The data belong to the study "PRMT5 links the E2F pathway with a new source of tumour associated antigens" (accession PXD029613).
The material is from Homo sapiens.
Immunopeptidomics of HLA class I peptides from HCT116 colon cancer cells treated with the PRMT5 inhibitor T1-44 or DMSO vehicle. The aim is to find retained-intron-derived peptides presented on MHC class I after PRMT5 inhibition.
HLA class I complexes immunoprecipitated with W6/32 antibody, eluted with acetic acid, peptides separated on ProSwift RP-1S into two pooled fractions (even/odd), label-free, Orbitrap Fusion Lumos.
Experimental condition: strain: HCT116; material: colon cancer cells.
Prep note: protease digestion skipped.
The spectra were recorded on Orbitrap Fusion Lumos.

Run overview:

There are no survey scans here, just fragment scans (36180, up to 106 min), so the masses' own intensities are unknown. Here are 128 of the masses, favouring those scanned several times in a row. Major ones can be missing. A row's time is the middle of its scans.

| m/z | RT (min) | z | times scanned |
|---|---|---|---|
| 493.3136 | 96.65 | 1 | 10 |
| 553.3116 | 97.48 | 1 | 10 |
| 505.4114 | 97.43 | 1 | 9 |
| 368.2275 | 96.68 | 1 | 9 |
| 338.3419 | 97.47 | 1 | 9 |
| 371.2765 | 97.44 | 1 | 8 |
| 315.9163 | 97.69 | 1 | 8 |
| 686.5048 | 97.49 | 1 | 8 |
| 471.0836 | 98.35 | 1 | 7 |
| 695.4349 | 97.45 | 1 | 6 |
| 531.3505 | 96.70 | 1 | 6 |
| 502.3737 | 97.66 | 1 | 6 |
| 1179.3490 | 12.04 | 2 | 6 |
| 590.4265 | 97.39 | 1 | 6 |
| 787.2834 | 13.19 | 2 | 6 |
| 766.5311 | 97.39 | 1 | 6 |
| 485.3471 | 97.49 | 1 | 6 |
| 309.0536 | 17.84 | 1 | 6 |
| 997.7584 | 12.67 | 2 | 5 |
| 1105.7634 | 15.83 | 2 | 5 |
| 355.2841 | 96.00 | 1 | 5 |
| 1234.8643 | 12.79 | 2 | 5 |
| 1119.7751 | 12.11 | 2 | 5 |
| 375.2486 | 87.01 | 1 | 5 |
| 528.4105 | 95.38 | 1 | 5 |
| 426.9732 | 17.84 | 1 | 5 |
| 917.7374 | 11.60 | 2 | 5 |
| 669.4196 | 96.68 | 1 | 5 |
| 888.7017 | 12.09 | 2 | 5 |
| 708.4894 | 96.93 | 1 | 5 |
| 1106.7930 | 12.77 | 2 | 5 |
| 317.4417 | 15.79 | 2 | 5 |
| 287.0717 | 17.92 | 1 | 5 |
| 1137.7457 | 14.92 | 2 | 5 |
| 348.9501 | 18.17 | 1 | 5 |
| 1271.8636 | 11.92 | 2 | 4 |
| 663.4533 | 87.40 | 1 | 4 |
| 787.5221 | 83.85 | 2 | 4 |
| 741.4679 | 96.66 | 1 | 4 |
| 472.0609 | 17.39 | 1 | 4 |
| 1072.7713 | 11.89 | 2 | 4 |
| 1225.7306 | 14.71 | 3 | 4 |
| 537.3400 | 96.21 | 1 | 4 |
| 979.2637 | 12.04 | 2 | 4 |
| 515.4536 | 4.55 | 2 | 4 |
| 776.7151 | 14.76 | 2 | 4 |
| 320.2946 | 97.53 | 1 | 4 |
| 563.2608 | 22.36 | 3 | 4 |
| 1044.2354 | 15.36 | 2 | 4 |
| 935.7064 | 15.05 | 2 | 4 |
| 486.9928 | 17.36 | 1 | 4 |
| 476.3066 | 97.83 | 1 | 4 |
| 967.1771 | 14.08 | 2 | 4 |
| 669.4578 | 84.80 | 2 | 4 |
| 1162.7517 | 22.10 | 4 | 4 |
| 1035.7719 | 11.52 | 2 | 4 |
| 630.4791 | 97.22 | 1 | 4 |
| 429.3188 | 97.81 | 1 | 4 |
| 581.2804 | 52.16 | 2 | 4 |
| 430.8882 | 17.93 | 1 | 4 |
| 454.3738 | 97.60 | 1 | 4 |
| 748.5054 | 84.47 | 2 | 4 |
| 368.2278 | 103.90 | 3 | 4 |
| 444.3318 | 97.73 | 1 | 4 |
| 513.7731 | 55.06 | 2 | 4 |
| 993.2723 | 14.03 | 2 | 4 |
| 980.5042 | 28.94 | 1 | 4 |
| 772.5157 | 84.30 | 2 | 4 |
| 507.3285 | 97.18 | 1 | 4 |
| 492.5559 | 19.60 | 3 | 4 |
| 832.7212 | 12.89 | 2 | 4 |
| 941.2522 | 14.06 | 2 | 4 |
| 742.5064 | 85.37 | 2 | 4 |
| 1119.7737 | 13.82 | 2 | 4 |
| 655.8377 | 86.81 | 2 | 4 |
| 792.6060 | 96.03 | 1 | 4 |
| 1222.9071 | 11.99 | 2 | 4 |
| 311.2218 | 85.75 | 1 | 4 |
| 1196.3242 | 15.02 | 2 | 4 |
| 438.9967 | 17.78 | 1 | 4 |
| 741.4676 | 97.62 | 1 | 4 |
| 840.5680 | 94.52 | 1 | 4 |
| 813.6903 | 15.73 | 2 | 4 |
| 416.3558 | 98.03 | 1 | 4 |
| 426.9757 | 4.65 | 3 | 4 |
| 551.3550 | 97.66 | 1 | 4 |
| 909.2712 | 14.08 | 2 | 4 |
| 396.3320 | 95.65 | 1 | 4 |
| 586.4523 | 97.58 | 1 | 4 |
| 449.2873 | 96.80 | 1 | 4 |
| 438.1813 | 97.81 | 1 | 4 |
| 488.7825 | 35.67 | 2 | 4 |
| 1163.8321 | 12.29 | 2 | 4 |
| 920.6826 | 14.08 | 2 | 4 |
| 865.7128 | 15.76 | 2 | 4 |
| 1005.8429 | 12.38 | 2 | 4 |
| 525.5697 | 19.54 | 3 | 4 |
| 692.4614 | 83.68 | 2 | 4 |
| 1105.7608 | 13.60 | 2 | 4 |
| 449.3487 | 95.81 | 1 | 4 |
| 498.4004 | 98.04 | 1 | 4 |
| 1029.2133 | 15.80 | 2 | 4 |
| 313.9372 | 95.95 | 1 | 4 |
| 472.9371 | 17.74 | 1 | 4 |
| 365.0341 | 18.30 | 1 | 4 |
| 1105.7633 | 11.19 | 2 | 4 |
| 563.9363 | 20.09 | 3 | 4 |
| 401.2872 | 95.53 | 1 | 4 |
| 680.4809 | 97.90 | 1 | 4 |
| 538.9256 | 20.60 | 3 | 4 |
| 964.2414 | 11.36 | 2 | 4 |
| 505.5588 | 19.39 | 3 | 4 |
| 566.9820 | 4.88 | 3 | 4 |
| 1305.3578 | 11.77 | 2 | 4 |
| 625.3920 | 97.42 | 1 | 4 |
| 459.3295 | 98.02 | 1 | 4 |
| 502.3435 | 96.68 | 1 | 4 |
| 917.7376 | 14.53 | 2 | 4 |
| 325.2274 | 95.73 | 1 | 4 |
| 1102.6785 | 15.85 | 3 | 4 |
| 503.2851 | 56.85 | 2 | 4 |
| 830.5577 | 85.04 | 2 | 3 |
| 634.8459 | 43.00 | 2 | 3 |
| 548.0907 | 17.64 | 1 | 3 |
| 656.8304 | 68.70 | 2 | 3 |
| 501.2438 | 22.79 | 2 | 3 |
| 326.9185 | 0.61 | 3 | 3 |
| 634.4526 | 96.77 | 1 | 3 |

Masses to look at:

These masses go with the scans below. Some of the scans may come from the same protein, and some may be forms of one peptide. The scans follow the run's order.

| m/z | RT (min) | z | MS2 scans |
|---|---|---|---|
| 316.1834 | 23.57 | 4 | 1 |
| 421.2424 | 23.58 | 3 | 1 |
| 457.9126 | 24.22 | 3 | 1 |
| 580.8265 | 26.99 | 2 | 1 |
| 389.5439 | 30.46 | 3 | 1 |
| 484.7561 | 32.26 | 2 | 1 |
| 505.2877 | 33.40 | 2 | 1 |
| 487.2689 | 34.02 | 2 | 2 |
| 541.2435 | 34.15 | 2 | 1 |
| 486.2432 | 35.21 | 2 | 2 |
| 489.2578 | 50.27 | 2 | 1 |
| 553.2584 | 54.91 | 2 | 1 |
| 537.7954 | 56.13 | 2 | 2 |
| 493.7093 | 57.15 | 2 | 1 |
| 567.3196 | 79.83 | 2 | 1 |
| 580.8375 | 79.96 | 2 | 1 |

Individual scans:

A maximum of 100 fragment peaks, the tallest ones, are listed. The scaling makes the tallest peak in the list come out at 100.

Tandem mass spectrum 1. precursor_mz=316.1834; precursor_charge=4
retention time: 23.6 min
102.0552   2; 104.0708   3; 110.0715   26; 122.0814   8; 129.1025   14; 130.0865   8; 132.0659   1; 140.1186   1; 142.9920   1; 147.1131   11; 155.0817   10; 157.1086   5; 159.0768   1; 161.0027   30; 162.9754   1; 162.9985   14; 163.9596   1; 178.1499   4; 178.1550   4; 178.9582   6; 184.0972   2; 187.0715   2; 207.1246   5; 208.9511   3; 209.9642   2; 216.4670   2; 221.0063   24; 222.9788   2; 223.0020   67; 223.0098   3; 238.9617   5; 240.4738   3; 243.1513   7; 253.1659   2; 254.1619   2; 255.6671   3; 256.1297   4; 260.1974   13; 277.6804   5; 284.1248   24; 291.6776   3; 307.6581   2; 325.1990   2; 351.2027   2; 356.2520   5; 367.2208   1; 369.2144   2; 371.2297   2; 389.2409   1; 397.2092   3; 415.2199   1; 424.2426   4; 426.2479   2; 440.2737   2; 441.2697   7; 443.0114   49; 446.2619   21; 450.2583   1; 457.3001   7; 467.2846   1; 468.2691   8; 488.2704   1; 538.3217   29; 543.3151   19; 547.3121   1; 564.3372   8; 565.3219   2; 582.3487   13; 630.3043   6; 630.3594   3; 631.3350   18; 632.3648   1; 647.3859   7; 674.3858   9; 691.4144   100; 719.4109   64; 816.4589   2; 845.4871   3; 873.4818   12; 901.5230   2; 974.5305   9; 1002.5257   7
Putative peptide: RRATPHPGELK (prob. 99%)
From: Leucine-rich repeat-containing protein 1 (LRRC1, Q9BTT6)
Peak labels: 102.0552 (imm(E)); 110.0715 (imm(H)); 129.1025 (y1-H2O); 130.0865 (y1-NH3); 147.1131 (y1); 157.1086 (b2++); 240.4738 (b6+++); 243.1513 (b4++); 260.1974 (y2); 284.1248 (PGE internal); 291.6776 (b5++); 351.2027 (b6-H2O++); 356.2520 (a3); 367.2208 (b3-NH3); 371.2297 (y3-H2O); 389.2409 (y3); 397.2092 (PGEL internal); 426.2479 (RATP internal); 446.2619 (y4); 467.2846 (b4-H2O); 468.2691 (b4-NH3); 543.3151 (y5); 564.3372 (b5-H2O); 565.3219 (b5-NH3); 582.3487 (b5); 691.4144 (a6); 719.4109 (b6); 816.4589 (b7); 845.4871 (a8); 873.4818 (b8); 974.5305 (a9); 1002.5257 (b9)

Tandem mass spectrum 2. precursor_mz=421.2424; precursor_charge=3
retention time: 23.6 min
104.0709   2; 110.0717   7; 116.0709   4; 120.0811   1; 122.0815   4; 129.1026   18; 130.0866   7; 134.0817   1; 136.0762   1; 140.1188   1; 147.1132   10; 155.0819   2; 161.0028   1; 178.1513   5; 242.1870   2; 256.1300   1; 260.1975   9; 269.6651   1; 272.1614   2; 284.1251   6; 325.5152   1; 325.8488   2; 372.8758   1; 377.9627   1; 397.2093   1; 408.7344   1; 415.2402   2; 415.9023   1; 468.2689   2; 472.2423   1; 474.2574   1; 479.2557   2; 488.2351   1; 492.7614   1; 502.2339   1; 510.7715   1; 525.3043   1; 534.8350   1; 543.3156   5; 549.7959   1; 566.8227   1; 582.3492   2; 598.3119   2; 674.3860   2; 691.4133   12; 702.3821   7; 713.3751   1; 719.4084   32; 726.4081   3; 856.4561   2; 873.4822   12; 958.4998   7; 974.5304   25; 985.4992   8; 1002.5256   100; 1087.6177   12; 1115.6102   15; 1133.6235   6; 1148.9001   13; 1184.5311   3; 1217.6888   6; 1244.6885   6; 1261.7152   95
The same neutral mass as scan 1, in a different charge state and at about the same time. The peaks in common include scan 1's b5, b6, b8, b9, y1, y2 and y5.
Putative peptide: RRATPHPGELK (prob. 99%)
From: Leucine-rich repeat-containing protein 1 (LRRC1, Q9BTT6)
Peak labels: 110.0717 (imm(H)); 129.1026 (y1-H2O); 130.0866 (y1-NH3); 147.1132 (y1); 155.0819 (PG internal); 242.1870 (y2-H2O); 260.1975 (y2); 272.1614 (y5++); 284.1251 (PGE internal); 397.2093 (PGEL internal); 408.7344 (b7++); 415.2402 (precursor-H2O+++); 468.2689 (b4-NH3); 492.7614 (b9-H2O++); 525.3043 (y5-H2O); 543.3156 (y5); 549.7959 (b10-NH3++); 582.3492 (b5); 691.4133 (a6); 702.3821 (b6-NH3); 719.4084 (b6); 856.4561 (b8-NH3); 873.4822 (b8); 974.5304 (a9); 985.4992 (b9-NH3); 1002.5256 (b9); 1087.6177 (a10); 1115.6102 (b10); 1261.7152 (precursor)

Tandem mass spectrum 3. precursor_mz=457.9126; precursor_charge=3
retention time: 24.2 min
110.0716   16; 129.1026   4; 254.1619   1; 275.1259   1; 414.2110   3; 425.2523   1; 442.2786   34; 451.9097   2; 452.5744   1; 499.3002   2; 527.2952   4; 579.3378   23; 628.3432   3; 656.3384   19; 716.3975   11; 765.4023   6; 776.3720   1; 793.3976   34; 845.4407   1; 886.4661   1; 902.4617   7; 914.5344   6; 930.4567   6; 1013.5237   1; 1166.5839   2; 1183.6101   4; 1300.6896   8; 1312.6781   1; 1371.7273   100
Putative peptide: REQIEHHPRVA (prob. 99%)
From: Kinesin-like protein KIF15 (KIF15, Q9NS87)
Peak labels: 110.0716 (imm(H)); 254.1619 (PR internal); 275.1259 (HH internal); 414.2110 (b3); 425.2523 (y4-NH3); 442.2786 (y4); 451.9097 (precursor-H2O+++); 499.3002 (a4); 527.2952 (b4); 579.3378 (y5); 628.3432 (a5); 656.3384 (b5); 716.3975 (y6); 765.4023 (a6); 776.3720 (b6-NH3); 793.3976 (b6); 845.4407 (y7); 902.4617 (a7); 930.4567 (b7); 1166.5839 (b9-NH3); 1183.6101 (b9); 1371.7273 (precursor)

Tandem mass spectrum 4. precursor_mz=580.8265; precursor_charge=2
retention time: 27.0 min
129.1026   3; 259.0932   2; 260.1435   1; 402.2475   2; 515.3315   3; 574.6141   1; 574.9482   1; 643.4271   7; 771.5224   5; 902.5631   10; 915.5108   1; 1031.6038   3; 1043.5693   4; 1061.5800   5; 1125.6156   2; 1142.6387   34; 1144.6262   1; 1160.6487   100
Putative peptide: EEMKKIRQV (prob. 99%)
From: CCR4-NOT transcription complex subunit 7 (CNOT7, Q9UIV1)
Peak labels: 259.0932 (b2); 402.2475 (y3); 515.3315 (y4); 643.4271 (y5); 771.5224 (y6); 902.5631 (y7); 915.5108 (b7); 1031.6038 (y8); 1043.5693 (b8); 1160.6487 (precursor)

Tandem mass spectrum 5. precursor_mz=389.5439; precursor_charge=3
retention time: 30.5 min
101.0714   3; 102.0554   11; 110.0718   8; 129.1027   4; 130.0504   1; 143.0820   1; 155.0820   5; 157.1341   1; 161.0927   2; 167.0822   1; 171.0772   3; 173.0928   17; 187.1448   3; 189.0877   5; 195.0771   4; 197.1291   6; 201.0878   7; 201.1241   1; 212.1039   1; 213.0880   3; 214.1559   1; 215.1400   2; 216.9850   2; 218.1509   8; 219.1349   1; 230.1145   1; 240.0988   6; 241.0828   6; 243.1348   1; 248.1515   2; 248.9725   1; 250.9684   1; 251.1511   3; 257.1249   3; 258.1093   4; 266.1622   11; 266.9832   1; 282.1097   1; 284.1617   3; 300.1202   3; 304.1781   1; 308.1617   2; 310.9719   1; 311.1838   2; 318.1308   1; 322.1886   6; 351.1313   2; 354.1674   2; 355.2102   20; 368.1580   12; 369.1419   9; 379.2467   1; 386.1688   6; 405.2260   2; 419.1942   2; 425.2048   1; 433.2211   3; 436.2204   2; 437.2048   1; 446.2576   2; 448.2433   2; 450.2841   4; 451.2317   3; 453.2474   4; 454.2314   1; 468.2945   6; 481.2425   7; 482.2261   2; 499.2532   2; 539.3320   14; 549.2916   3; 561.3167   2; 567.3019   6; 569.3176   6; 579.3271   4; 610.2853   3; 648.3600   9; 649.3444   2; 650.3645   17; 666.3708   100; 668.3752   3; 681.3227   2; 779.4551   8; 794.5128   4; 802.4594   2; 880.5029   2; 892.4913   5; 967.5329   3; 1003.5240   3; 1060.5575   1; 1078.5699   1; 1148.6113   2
Putative peptide: QEQIEAIHKA (prob. 99%)
From: Splicing factor 3A subunit 1 (SF3A1, Q15459)
Peak labels: 101.0714 (a1); 102.0554 (imm(E)); 110.0718 (imm(H)); 201.1241 (y2-NH3); 218.1509 (y2); 230.1145 (a2); 240.0988 (b2-H2O); 241.0828 (b2-NH3); 258.1093 (b2); 322.1886 (AIH internal); 355.2102 (y3); 368.1580 (b3-H2O); 369.1419 (b3-NH3); 379.2467 (IHK internal); 386.1688 (b3); 446.2576 (y8-H2O++); 450.2841 (y4-H2O); 451.2317 (EAIH internal); 468.2945 (y4); 481.2425 (b4-H2O); 482.2261 (b4-NH3); 499.2532 (b4); 539.3320 (y5); 610.2853 (b5-H2O); 650.3645 (y6-H2O); 668.3752 (y6); 681.3227 (b6-H2O); 892.4913 (y8-NH3)

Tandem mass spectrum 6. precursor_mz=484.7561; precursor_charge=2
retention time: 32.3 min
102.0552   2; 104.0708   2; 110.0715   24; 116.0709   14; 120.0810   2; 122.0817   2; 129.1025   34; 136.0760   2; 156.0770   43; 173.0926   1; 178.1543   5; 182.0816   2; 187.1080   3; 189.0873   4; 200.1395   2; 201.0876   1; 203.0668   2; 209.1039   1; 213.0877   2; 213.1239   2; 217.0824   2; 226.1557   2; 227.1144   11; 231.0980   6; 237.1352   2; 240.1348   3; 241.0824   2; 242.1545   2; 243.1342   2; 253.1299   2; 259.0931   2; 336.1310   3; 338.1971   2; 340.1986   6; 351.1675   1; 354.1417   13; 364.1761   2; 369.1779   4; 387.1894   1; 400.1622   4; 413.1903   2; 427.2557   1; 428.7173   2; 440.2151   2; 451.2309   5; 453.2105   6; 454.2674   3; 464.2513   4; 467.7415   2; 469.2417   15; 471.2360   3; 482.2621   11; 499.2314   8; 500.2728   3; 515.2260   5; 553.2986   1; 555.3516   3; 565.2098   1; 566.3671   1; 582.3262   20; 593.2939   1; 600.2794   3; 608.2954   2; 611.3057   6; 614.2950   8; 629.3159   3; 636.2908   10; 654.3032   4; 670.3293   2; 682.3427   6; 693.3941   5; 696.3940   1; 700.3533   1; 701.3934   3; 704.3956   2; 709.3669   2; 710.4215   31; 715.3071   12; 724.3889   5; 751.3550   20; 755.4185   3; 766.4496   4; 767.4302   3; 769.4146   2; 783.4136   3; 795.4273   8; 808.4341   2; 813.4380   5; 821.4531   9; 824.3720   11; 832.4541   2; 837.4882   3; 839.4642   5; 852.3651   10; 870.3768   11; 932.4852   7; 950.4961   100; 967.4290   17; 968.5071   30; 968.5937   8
Putative peptide: EEKIEIAH (prob. 99%)
From: Lon protease homolog 2, peroxisomal (LONP2, Q86WA8)
Peak labels: 102.0552 (a1); 110.0715 (imm(H)); 156.0770 (y1); 209.1039 (y2-H2O); 227.1144 (y2); 231.0980 (a2); 241.0824 (b2-H2O); 259.0931 (b2); 340.1986 (y3); 369.1779 (b3-H2O); 387.1894 (b3); 427.2557 (IEIA internal); 451.2309 (y4-H2O); 469.2417 (y4); 482.2621 (b4-H2O); 500.2728 (b4); 582.3262 (y5); 611.3057 (b5-H2O); 629.3159 (b5); 693.3941 (y6-NH3); 710.4215 (y6); 724.3889 (b6-H2O); 795.4273 (b7-H2O); 813.4380 (b7); 821.4531 (y7-H2O); 839.4642 (y7); 968.5071 (precursor)
Likely also present: SEHVFDHP, charge 2, m/z 484.22; its peaks: 116.0709 (y1); 217.0824 (b2); 253.1299 (y2); 354.1417 (b3); 453.2105 (b4); 515.2260 (y4); 600.2794 (b5); 614.2950 (y5); 715.3071 (b6); 751.3550 (y6); 852.3651 (b7)

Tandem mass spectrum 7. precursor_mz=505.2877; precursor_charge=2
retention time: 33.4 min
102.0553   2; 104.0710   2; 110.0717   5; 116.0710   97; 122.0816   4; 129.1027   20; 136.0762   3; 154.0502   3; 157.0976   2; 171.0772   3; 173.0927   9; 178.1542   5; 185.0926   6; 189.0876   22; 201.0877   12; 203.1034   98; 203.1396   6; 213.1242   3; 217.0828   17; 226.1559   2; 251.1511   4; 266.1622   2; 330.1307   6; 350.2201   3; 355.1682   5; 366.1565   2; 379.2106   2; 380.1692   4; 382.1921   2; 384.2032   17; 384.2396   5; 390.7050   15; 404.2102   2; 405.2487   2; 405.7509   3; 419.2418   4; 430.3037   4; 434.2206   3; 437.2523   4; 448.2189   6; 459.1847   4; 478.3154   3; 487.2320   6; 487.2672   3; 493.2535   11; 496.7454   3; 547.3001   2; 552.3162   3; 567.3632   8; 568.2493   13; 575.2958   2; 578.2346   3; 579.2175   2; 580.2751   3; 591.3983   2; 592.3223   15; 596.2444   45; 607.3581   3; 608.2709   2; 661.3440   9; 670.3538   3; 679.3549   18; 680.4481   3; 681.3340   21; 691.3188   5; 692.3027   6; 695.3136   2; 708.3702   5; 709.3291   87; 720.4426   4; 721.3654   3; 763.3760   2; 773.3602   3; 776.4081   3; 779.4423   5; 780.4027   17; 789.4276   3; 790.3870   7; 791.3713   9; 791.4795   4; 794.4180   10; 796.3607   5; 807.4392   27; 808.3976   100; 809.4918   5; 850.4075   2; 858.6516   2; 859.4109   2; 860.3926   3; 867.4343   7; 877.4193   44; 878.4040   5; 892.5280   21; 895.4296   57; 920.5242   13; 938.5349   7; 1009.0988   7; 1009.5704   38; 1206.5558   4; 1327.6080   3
Putative peptide: AEELHKVIA (prob. 90%)
From: Kinectin (KTN1, Q86UP2)
Peak labels: 102.0553 (imm(E)); 110.0717 (imm(H)); 173.0927 (a2); 201.0877 (b2); 203.1396 (y2); 330.1307 (b3); 405.2487 (y7++); 430.3037 (y4); 567.3632 (y5); 580.2751 (b5); 680.4481 (y6); 708.3702 (b6); 779.4423 (a7); 789.4276 (b7-H2O); 791.4795 (y7-H2O); 807.4392 (b7); 809.4918 (y7); 892.5280 (a8); 920.5242 (b8); 938.5349 (y8); 1009.5704 (precursor)
Likely also present: SENQHLVSP, charge 2, m/z 505.75; its peaks: 116.0710 (y1); 203.1034 (y2); 217.0828 (b2); 459.1847 (b4); 552.3162 (y5); 596.2444 (b5); 709.3291 (b6); 794.4180 (y7); 808.3976 (b7); 895.4296 (b8)

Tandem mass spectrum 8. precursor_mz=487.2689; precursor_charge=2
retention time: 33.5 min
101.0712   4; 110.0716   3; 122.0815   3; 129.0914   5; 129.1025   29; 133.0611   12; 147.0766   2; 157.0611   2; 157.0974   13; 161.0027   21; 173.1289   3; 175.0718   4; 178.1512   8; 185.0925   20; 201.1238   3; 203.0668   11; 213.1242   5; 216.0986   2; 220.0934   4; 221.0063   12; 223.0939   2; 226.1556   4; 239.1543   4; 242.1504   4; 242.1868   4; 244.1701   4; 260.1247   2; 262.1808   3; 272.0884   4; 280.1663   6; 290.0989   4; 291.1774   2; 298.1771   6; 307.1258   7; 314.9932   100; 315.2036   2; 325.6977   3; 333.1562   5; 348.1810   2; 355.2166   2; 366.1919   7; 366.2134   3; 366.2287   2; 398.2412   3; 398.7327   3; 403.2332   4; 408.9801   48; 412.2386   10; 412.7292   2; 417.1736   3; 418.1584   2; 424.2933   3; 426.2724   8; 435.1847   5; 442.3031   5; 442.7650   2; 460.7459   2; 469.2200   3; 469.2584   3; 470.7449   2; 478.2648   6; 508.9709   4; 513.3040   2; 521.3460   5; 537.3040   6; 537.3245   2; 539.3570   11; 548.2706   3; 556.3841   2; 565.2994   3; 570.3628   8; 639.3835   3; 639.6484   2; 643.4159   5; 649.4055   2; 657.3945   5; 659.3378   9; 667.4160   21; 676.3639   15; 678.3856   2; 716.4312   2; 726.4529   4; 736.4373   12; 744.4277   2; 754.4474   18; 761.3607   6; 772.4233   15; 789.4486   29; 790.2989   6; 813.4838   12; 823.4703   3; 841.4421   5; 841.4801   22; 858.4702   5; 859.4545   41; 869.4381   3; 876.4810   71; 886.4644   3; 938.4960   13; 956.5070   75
Putative peptide: PSIKLQSSD-[-0.9840] (prob. 99%)
From: S-phase kinase-associated protein 1 (SKP1, P63208)
Peak labels: 101.0712 (imm(Q)); 133.0611 (y1); 147.0766 (SS-CO internal); 157.0611 (SS-H2O internal); 157.0974 (a2); 173.1289 (SI-CO internal); 175.0718 (SS internal); 185.0925 (b2); 201.1238 (SI internal); 216.0986 (QS internal); 220.0934 (y2); 242.1504 (LQ internal); 242.1868 (IK internal); 280.1663 (b3-H2O); 298.1771 (b3); 307.1258 (y3); 325.6977 (b6-NH3++); 412.2386 (b8-H2O++); 412.7292 (b8-NH3++); 417.1736 (y4-H2O); 418.1584 (y4-NH3); 426.2724 (b4); 435.1847 (y4); 442.3031 (SIKL internal); 478.2648 (precursor-H2O++); 521.3460 (b5-H2O); 539.3570 (b5); 548.2706 (y5); 649.4055 (b6-H2O); 659.3378 (y6-NH3); 667.4160 (b6); 676.3639 (y6); 726.4529 (a7); 736.4373 (b7-H2O); 754.4474 (b7); 772.4233 (y7-NH3); 789.4486 (y7); 813.4838 (a8); 823.4703 (b8-H2O); 841.4801 (b8); 858.4702 (y8-H2O); 859.4545 (y8-NH3); 876.4810 (y8)

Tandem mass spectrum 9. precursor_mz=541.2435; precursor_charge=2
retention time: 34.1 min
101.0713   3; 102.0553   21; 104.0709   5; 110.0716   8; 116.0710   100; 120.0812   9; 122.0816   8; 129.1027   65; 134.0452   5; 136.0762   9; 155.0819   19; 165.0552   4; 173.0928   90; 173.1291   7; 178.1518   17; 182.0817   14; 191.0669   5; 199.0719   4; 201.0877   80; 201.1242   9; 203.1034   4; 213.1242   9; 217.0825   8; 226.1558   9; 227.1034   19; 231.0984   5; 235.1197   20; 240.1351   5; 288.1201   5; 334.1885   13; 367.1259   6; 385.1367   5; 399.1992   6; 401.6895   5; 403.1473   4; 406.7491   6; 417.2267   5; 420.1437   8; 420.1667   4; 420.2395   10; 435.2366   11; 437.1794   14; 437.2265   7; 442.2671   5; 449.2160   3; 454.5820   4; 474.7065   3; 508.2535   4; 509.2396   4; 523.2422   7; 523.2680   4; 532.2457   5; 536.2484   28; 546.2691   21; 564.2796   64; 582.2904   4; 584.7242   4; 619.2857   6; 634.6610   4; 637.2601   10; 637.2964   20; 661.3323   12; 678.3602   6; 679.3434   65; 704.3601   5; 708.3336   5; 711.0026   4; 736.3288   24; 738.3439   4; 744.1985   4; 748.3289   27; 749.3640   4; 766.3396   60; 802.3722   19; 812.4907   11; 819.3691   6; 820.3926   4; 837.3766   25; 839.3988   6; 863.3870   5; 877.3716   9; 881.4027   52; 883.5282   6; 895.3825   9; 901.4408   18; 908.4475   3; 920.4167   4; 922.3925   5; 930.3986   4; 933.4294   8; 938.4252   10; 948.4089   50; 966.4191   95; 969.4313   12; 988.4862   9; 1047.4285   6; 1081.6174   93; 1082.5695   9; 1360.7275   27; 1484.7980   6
Putative peptide: AESDPHVTEP (prob. 99%)
From: Anion exchange protein 2 (SLC4A2, P04920)
Peak labels: 102.0553 (imm(E)); 110.0716 (imm(H)); 116.0710 (y1); 173.0928 (a2); 173.1291 (VT-CO internal); 199.0719 (ES-H2O internal); 201.0877 (b2); 201.1242 (VT internal); 203.1034 (TE-CO internal); 217.0825 (ES internal); 227.1034 (y2-H2O); 231.0984 (TE internal); 235.1197 (PH internal); 288.1201 (b3); 334.1885 (PHV internal); 385.1367 (b4-H2O); 403.1473 (b4); 435.2366 (PHVT internal); 437.1794 (SDPH internal); 449.2160 (DPHV internal); 474.7065 (b9-H2O++); 532.2457 (precursor-H2O++); 564.2796 (y5-H2O); 582.2904 (y5); 637.2601 (b6); 661.3323 (y6-H2O); 679.3434 (y6); 708.3336 (a7); 736.3288 (b7); 819.3691 (b8-H2O); 837.3766 (b8); 863.3870 (y8-H2O); 881.4027 (y8); 938.4252 (a9); 948.4089 (b9-H2O); 966.4191 (b9)

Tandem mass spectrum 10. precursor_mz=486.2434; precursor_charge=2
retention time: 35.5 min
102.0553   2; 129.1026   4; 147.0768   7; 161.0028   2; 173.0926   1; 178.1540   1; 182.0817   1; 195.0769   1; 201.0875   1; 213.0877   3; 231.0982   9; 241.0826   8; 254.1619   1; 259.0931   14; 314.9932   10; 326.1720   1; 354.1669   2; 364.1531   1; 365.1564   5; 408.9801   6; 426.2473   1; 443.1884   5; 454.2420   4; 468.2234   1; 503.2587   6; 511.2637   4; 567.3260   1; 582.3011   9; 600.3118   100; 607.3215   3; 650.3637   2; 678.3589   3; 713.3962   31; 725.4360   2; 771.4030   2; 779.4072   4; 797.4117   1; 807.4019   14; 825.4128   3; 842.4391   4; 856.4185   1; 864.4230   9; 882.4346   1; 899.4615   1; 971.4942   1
Putative peptide: EELPRAEGA (prob. 99%)
From: Period circadian protein homolog 1 (PER1, O15534)
Peak labels: 102.0553 (a1); 147.0768 (y2); 173.0926 (AE-CO internal); 201.0875 (AE internal); 231.0982 (a2); 241.0826 (b2-H2O); 254.1619 (PR internal); 259.0931 (b2); 354.1669 (b3-H2O); 454.2420 (PRAE internal); 503.2587 (y5); 511.2637 (PRAEG internal); 582.3011 (y6-H2O); 600.3118 (y6); 607.3215 (b5-H2O); 678.3589 (b6-H2O); 713.3962 (y7); 807.4019 (b7-H2O); 825.4128 (b7); 842.4391 (y8); 864.4230 (b8-H2O); 882.4346 (b8)

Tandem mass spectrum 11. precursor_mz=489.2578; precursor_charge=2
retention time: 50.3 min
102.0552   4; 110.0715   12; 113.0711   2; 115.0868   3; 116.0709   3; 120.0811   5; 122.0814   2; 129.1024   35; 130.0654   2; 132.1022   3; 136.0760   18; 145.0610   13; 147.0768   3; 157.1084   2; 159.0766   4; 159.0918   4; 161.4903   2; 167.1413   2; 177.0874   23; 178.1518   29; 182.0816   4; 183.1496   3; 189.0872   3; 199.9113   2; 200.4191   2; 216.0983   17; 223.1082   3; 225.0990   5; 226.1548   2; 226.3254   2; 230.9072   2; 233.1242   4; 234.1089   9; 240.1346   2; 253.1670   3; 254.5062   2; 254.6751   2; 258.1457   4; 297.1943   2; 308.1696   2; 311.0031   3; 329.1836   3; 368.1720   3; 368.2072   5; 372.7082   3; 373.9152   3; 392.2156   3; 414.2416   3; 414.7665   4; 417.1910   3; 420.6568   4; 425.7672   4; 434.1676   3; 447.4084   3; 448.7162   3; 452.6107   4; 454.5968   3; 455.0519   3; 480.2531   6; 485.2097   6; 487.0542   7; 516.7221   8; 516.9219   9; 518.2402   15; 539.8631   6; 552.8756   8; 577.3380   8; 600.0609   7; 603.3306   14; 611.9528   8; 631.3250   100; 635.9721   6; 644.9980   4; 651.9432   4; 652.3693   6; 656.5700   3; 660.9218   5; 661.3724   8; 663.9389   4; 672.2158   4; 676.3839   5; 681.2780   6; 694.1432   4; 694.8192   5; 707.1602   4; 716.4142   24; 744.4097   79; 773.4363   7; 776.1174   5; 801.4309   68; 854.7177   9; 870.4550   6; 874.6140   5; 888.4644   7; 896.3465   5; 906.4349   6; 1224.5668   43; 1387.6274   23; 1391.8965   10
Putative peptide: REMTILGSA (prob. 99%)
From: Heat shock 70 kDa protein 13 (HSPA13, P48723)
Peak labels: 102.0552 (imm(E)); 159.0766 (y2-H2O); 177.0874 (y2); 216.0983 (y3-H2O); 234.1089 (y3); 240.1346 (LGS-H2O internal); 258.1457 (LGS internal); 329.1836 (y4-H2O); 372.7082 (b6++); 392.2156 (b7-H2O++); 417.1910 (b3); 480.2531 (precursor-H2O++); 518.2402 (b4); 603.3306 (a5); 631.3250 (b5); 716.4142 (a6); 744.4097 (b6); 773.4363 (a7); 801.4309 (b7); 870.4550 (b8-H2O); 888.4644 (b8)

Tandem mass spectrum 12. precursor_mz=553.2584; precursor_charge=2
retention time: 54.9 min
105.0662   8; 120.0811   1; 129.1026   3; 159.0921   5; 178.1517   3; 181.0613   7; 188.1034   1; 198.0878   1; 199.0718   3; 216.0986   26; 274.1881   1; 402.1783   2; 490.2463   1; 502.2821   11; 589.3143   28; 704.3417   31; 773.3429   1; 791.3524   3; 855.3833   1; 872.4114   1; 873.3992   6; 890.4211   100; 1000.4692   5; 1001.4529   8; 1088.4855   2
Putative peptide: SQWDSPMRV (prob. 99%)
From: Intermembrane lipid transfer protein VPS13B (VPS13B, Q7Z7G8)
Peak labels: 159.0921 (imm(W)); 188.1034 (a2); 198.0878 (b2-H2O); 199.0718 (b2-NH3); 216.0986 (b2); 274.1881 (y2); 402.1783 (b3); 502.2821 (y4); 589.3143 (y5); 704.3417 (y6); 872.4114 (y7-H2O); 873.3992 (y7-NH3); 890.4211 (y7); 1000.4692 (y8-H2O); 1001.4529 (y8-NH3)

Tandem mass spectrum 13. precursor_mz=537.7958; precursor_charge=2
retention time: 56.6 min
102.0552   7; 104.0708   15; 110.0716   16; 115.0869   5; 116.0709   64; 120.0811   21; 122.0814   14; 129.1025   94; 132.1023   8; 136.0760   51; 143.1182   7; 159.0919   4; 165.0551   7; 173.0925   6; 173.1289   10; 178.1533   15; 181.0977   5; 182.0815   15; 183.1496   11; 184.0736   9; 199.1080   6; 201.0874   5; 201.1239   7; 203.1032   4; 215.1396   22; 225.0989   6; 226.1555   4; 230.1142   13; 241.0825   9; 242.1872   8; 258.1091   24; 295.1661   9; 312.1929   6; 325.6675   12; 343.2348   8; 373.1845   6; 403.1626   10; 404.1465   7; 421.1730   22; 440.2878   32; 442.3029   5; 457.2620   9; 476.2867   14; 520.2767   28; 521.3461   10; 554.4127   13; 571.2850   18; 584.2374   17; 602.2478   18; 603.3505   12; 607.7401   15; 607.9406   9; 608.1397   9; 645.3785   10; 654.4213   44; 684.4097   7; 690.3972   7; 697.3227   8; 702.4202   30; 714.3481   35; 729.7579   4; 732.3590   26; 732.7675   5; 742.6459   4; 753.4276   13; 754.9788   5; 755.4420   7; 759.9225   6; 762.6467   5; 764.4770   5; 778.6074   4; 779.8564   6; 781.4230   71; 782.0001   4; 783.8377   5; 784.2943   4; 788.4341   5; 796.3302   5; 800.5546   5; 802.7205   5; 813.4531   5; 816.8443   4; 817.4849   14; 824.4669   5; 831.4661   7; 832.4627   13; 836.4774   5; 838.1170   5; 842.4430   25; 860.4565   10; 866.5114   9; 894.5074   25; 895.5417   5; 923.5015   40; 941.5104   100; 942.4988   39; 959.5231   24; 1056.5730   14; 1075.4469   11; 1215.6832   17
Putative peptide: QEYPTLKVP (prob. 98%)
From: E3 ubiquitin-protein transferase MAEA (MAEA, Q7L5Y9)
Peak labels: 102.0552 (imm(E)); 116.0709 (y1); 136.0760 (imm(Y)); 215.1396 (y2); 230.1142 (a2); 241.0825 (b2-NH3); 258.1091 (b2); 312.1929 (PTL internal); 343.2348 (y3); 403.1626 (b3-H2O); 404.1465 (b3-NH3); 421.1730 (b3); 440.2878 (PTLK internal); 442.3029 (TLKV internal); 602.2478 (b5-NH3); 654.4213 (y6); 714.3481 (b6-H2O); 732.3590 (b6); 817.4849 (y7); 832.4627 (a7); 842.4430 (b7-H2O); 860.4565 (b7); 941.5104 (b8-H2O); 942.4988 (b8-NH3); 959.5231 (b8)

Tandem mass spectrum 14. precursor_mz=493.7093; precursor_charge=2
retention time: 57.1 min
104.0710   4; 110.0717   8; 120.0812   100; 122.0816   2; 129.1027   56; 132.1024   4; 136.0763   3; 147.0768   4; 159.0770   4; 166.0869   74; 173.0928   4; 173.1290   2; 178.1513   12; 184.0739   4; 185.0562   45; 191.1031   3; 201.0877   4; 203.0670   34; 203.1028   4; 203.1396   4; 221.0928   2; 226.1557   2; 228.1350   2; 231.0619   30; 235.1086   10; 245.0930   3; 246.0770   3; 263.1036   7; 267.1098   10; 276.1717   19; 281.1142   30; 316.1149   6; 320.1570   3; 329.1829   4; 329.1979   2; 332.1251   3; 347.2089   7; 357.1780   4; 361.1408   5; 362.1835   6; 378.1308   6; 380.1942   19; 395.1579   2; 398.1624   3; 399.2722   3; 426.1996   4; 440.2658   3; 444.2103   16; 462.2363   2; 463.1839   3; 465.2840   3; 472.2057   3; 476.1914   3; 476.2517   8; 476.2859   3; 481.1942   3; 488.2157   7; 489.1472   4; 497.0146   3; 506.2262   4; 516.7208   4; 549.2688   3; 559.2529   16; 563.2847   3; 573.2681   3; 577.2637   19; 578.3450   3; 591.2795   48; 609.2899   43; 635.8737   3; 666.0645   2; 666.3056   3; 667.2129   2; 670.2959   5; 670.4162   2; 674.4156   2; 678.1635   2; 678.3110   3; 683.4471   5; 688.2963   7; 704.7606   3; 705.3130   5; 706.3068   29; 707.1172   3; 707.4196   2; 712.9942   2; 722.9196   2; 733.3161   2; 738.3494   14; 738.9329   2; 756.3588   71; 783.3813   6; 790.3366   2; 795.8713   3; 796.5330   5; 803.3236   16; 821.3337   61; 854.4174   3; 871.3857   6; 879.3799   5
Putative peptide: DDFKAEDF (prob. 99%)
From: Thymidylate synthase (TYMS, P04818)
Peak labels: 120.0812 (imm(F)); 166.0869 (y1); 173.0928 (AE-CO internal); 201.0877 (AE internal); 203.0670 (a2); 231.0619 (b2); 263.1036 (y2-H2O); 276.1717 (FK internal); 281.1142 (y2); 316.1149 (AED internal); 329.1829 (KAE internal); 347.2089 (FKA internal); 378.1308 (b3); 444.2103 (KAED internal); 462.2363 (DFKA internal); 463.1839 (y4-H2O); 476.2517 (FKAE internal); 481.1942 (y4); 488.2157 (b4-H2O); 506.2262 (b4); 549.2688 (a5); 559.2529 (b5-H2O); 577.2637 (b5); 591.2795 (y5-H2O); 609.2899 (y5); 678.3110 (a6); 688.2963 (b6-H2O); 706.3068 (b6); 738.3494 (y6-H2O); 756.3588 (y6); 803.3236 (b7-H2O); 821.3337 (b7); 871.3857 (y7)

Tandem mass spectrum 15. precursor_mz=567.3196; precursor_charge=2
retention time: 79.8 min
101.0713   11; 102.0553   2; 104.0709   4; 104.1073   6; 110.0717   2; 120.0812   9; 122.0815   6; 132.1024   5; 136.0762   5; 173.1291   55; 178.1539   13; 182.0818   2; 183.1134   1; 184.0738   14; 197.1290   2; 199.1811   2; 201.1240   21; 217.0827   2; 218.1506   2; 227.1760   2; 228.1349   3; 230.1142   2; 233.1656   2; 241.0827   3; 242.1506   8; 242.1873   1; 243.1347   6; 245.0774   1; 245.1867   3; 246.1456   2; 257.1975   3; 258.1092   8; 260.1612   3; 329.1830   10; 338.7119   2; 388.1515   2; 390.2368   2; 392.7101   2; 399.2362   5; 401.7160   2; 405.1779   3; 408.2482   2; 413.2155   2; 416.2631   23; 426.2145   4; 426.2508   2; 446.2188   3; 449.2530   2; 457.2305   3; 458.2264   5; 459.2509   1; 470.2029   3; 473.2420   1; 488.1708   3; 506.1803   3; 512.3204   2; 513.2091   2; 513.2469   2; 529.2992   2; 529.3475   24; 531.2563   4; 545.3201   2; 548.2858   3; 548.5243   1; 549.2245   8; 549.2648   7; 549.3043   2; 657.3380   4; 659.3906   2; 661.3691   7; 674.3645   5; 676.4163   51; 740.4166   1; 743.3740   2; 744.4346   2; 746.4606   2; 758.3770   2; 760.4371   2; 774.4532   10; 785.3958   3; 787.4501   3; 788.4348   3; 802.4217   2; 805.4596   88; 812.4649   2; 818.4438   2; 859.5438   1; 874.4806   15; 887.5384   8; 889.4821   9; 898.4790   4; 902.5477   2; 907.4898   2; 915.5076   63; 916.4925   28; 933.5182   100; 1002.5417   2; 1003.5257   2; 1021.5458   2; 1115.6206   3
Putative peptide: SLQEFLRQL (prob. 99%)
From: Nischarin (NISCH, Q9Y2I1)
Peak labels: 101.0713 (imm(Q)); 102.0553 (imm(E)); 120.0812 (imm(F)); 132.1024 (y1); 173.1291 (a2); 183.1134 (b2-H2O); 201.1240 (b2); 230.1142 (QE-CO internal); 242.1506 (y2-H2O); 243.1347 (y2-NH3); 258.1092 (QE internal); 260.1612 (y2); 329.1830 (b3); 338.7119 (y5++); 399.2362 (y3-NH3); 405.1779 (QEF internal); 416.2631 (y3); 458.2264 (b4); 512.3204 (y4-NH3); 529.3475 (y4); 545.3201 (FLRQ internal); 659.3906 (y5-NH3); 676.4163 (y5); 787.4501 (y6-H2O); 788.4348 (y6-NH3); 805.4596 (y6); 874.4806 (b7); 915.5076 (y7-H2O); 916.4925 (y7-NH3); 933.5182 (y7); 1002.5417 (b8)

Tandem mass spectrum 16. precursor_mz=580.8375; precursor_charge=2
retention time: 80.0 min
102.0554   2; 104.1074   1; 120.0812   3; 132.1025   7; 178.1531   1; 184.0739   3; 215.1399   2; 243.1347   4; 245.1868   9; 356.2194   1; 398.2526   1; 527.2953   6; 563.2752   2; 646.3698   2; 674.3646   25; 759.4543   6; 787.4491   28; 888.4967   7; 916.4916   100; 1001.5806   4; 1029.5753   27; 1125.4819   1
Putative peptide: RIQEFIELI (prob. 95%)
From: E3 ubiquitin-protein transferase MAEA (MAEA, Q7L5Y9)
Peak labels: 102.0554 (imm(E)); 120.0812 (imm(F)); 132.1025 (y1); 215.1399 (IE-CO internal); 243.1347 (IE internal); 245.1868 (y2); 356.2194 (y3-H2O); 398.2526 (b3); 527.2953 (b4); 646.3698 (a5); 674.3646 (b5); 759.4543 (a6); 787.4491 (b6); 888.4967 (a7); 916.4916 (b7); 1001.5806 (a8); 1029.5753 (b8)

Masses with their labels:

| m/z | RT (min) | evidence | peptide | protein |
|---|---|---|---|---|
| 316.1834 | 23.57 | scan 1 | RRATPHPGELK | LRRC1 |
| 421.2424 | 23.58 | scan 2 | RRATPHPGELK | LRRC1 |
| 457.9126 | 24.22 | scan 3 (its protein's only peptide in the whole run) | REQIEHHPRVA | KIF15 (rests on one peptide) |
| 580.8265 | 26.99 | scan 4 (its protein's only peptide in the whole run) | EEMKKIRQV | CNOT7 (rests on one peptide) |
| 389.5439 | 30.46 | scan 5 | QEQIEAIHKA | SF3A1 |
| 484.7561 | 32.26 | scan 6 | EEKIEIAH | LONP2 |
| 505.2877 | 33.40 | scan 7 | AEELHKVIA | KTN1 |
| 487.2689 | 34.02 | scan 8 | PSIKLQSSD-[-0.9840] | SKP1 |
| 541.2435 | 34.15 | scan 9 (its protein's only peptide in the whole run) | AESDPHVTEP | SLC4A2 (rests on one peptide) |
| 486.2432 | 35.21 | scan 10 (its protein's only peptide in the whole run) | EELPRAEGA | PER1 (rests on one peptide) |
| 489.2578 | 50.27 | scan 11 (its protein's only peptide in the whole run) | REMTILGSA | HSPA13 (rests on one peptide) |
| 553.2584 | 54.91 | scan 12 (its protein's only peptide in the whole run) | SQWDSPMRV | VPS13B (rests on one peptide) |
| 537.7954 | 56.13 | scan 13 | QEYPTLKVP | MAEA |
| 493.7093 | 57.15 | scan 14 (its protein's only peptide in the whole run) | DDFKAEDF | TYMS (rests on one peptide) |
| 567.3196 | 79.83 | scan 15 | SLQEFLRQL | NISCH |
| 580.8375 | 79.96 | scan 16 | RIQEFIELI | MAEA |

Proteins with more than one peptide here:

- Scans 13 and 16: 2 peptides of E3 ubiquitin-protein transferase MAEA (MAEA, Q7L5Y9). These scans cover residues 17-25 and 201-209 of its 396 residues.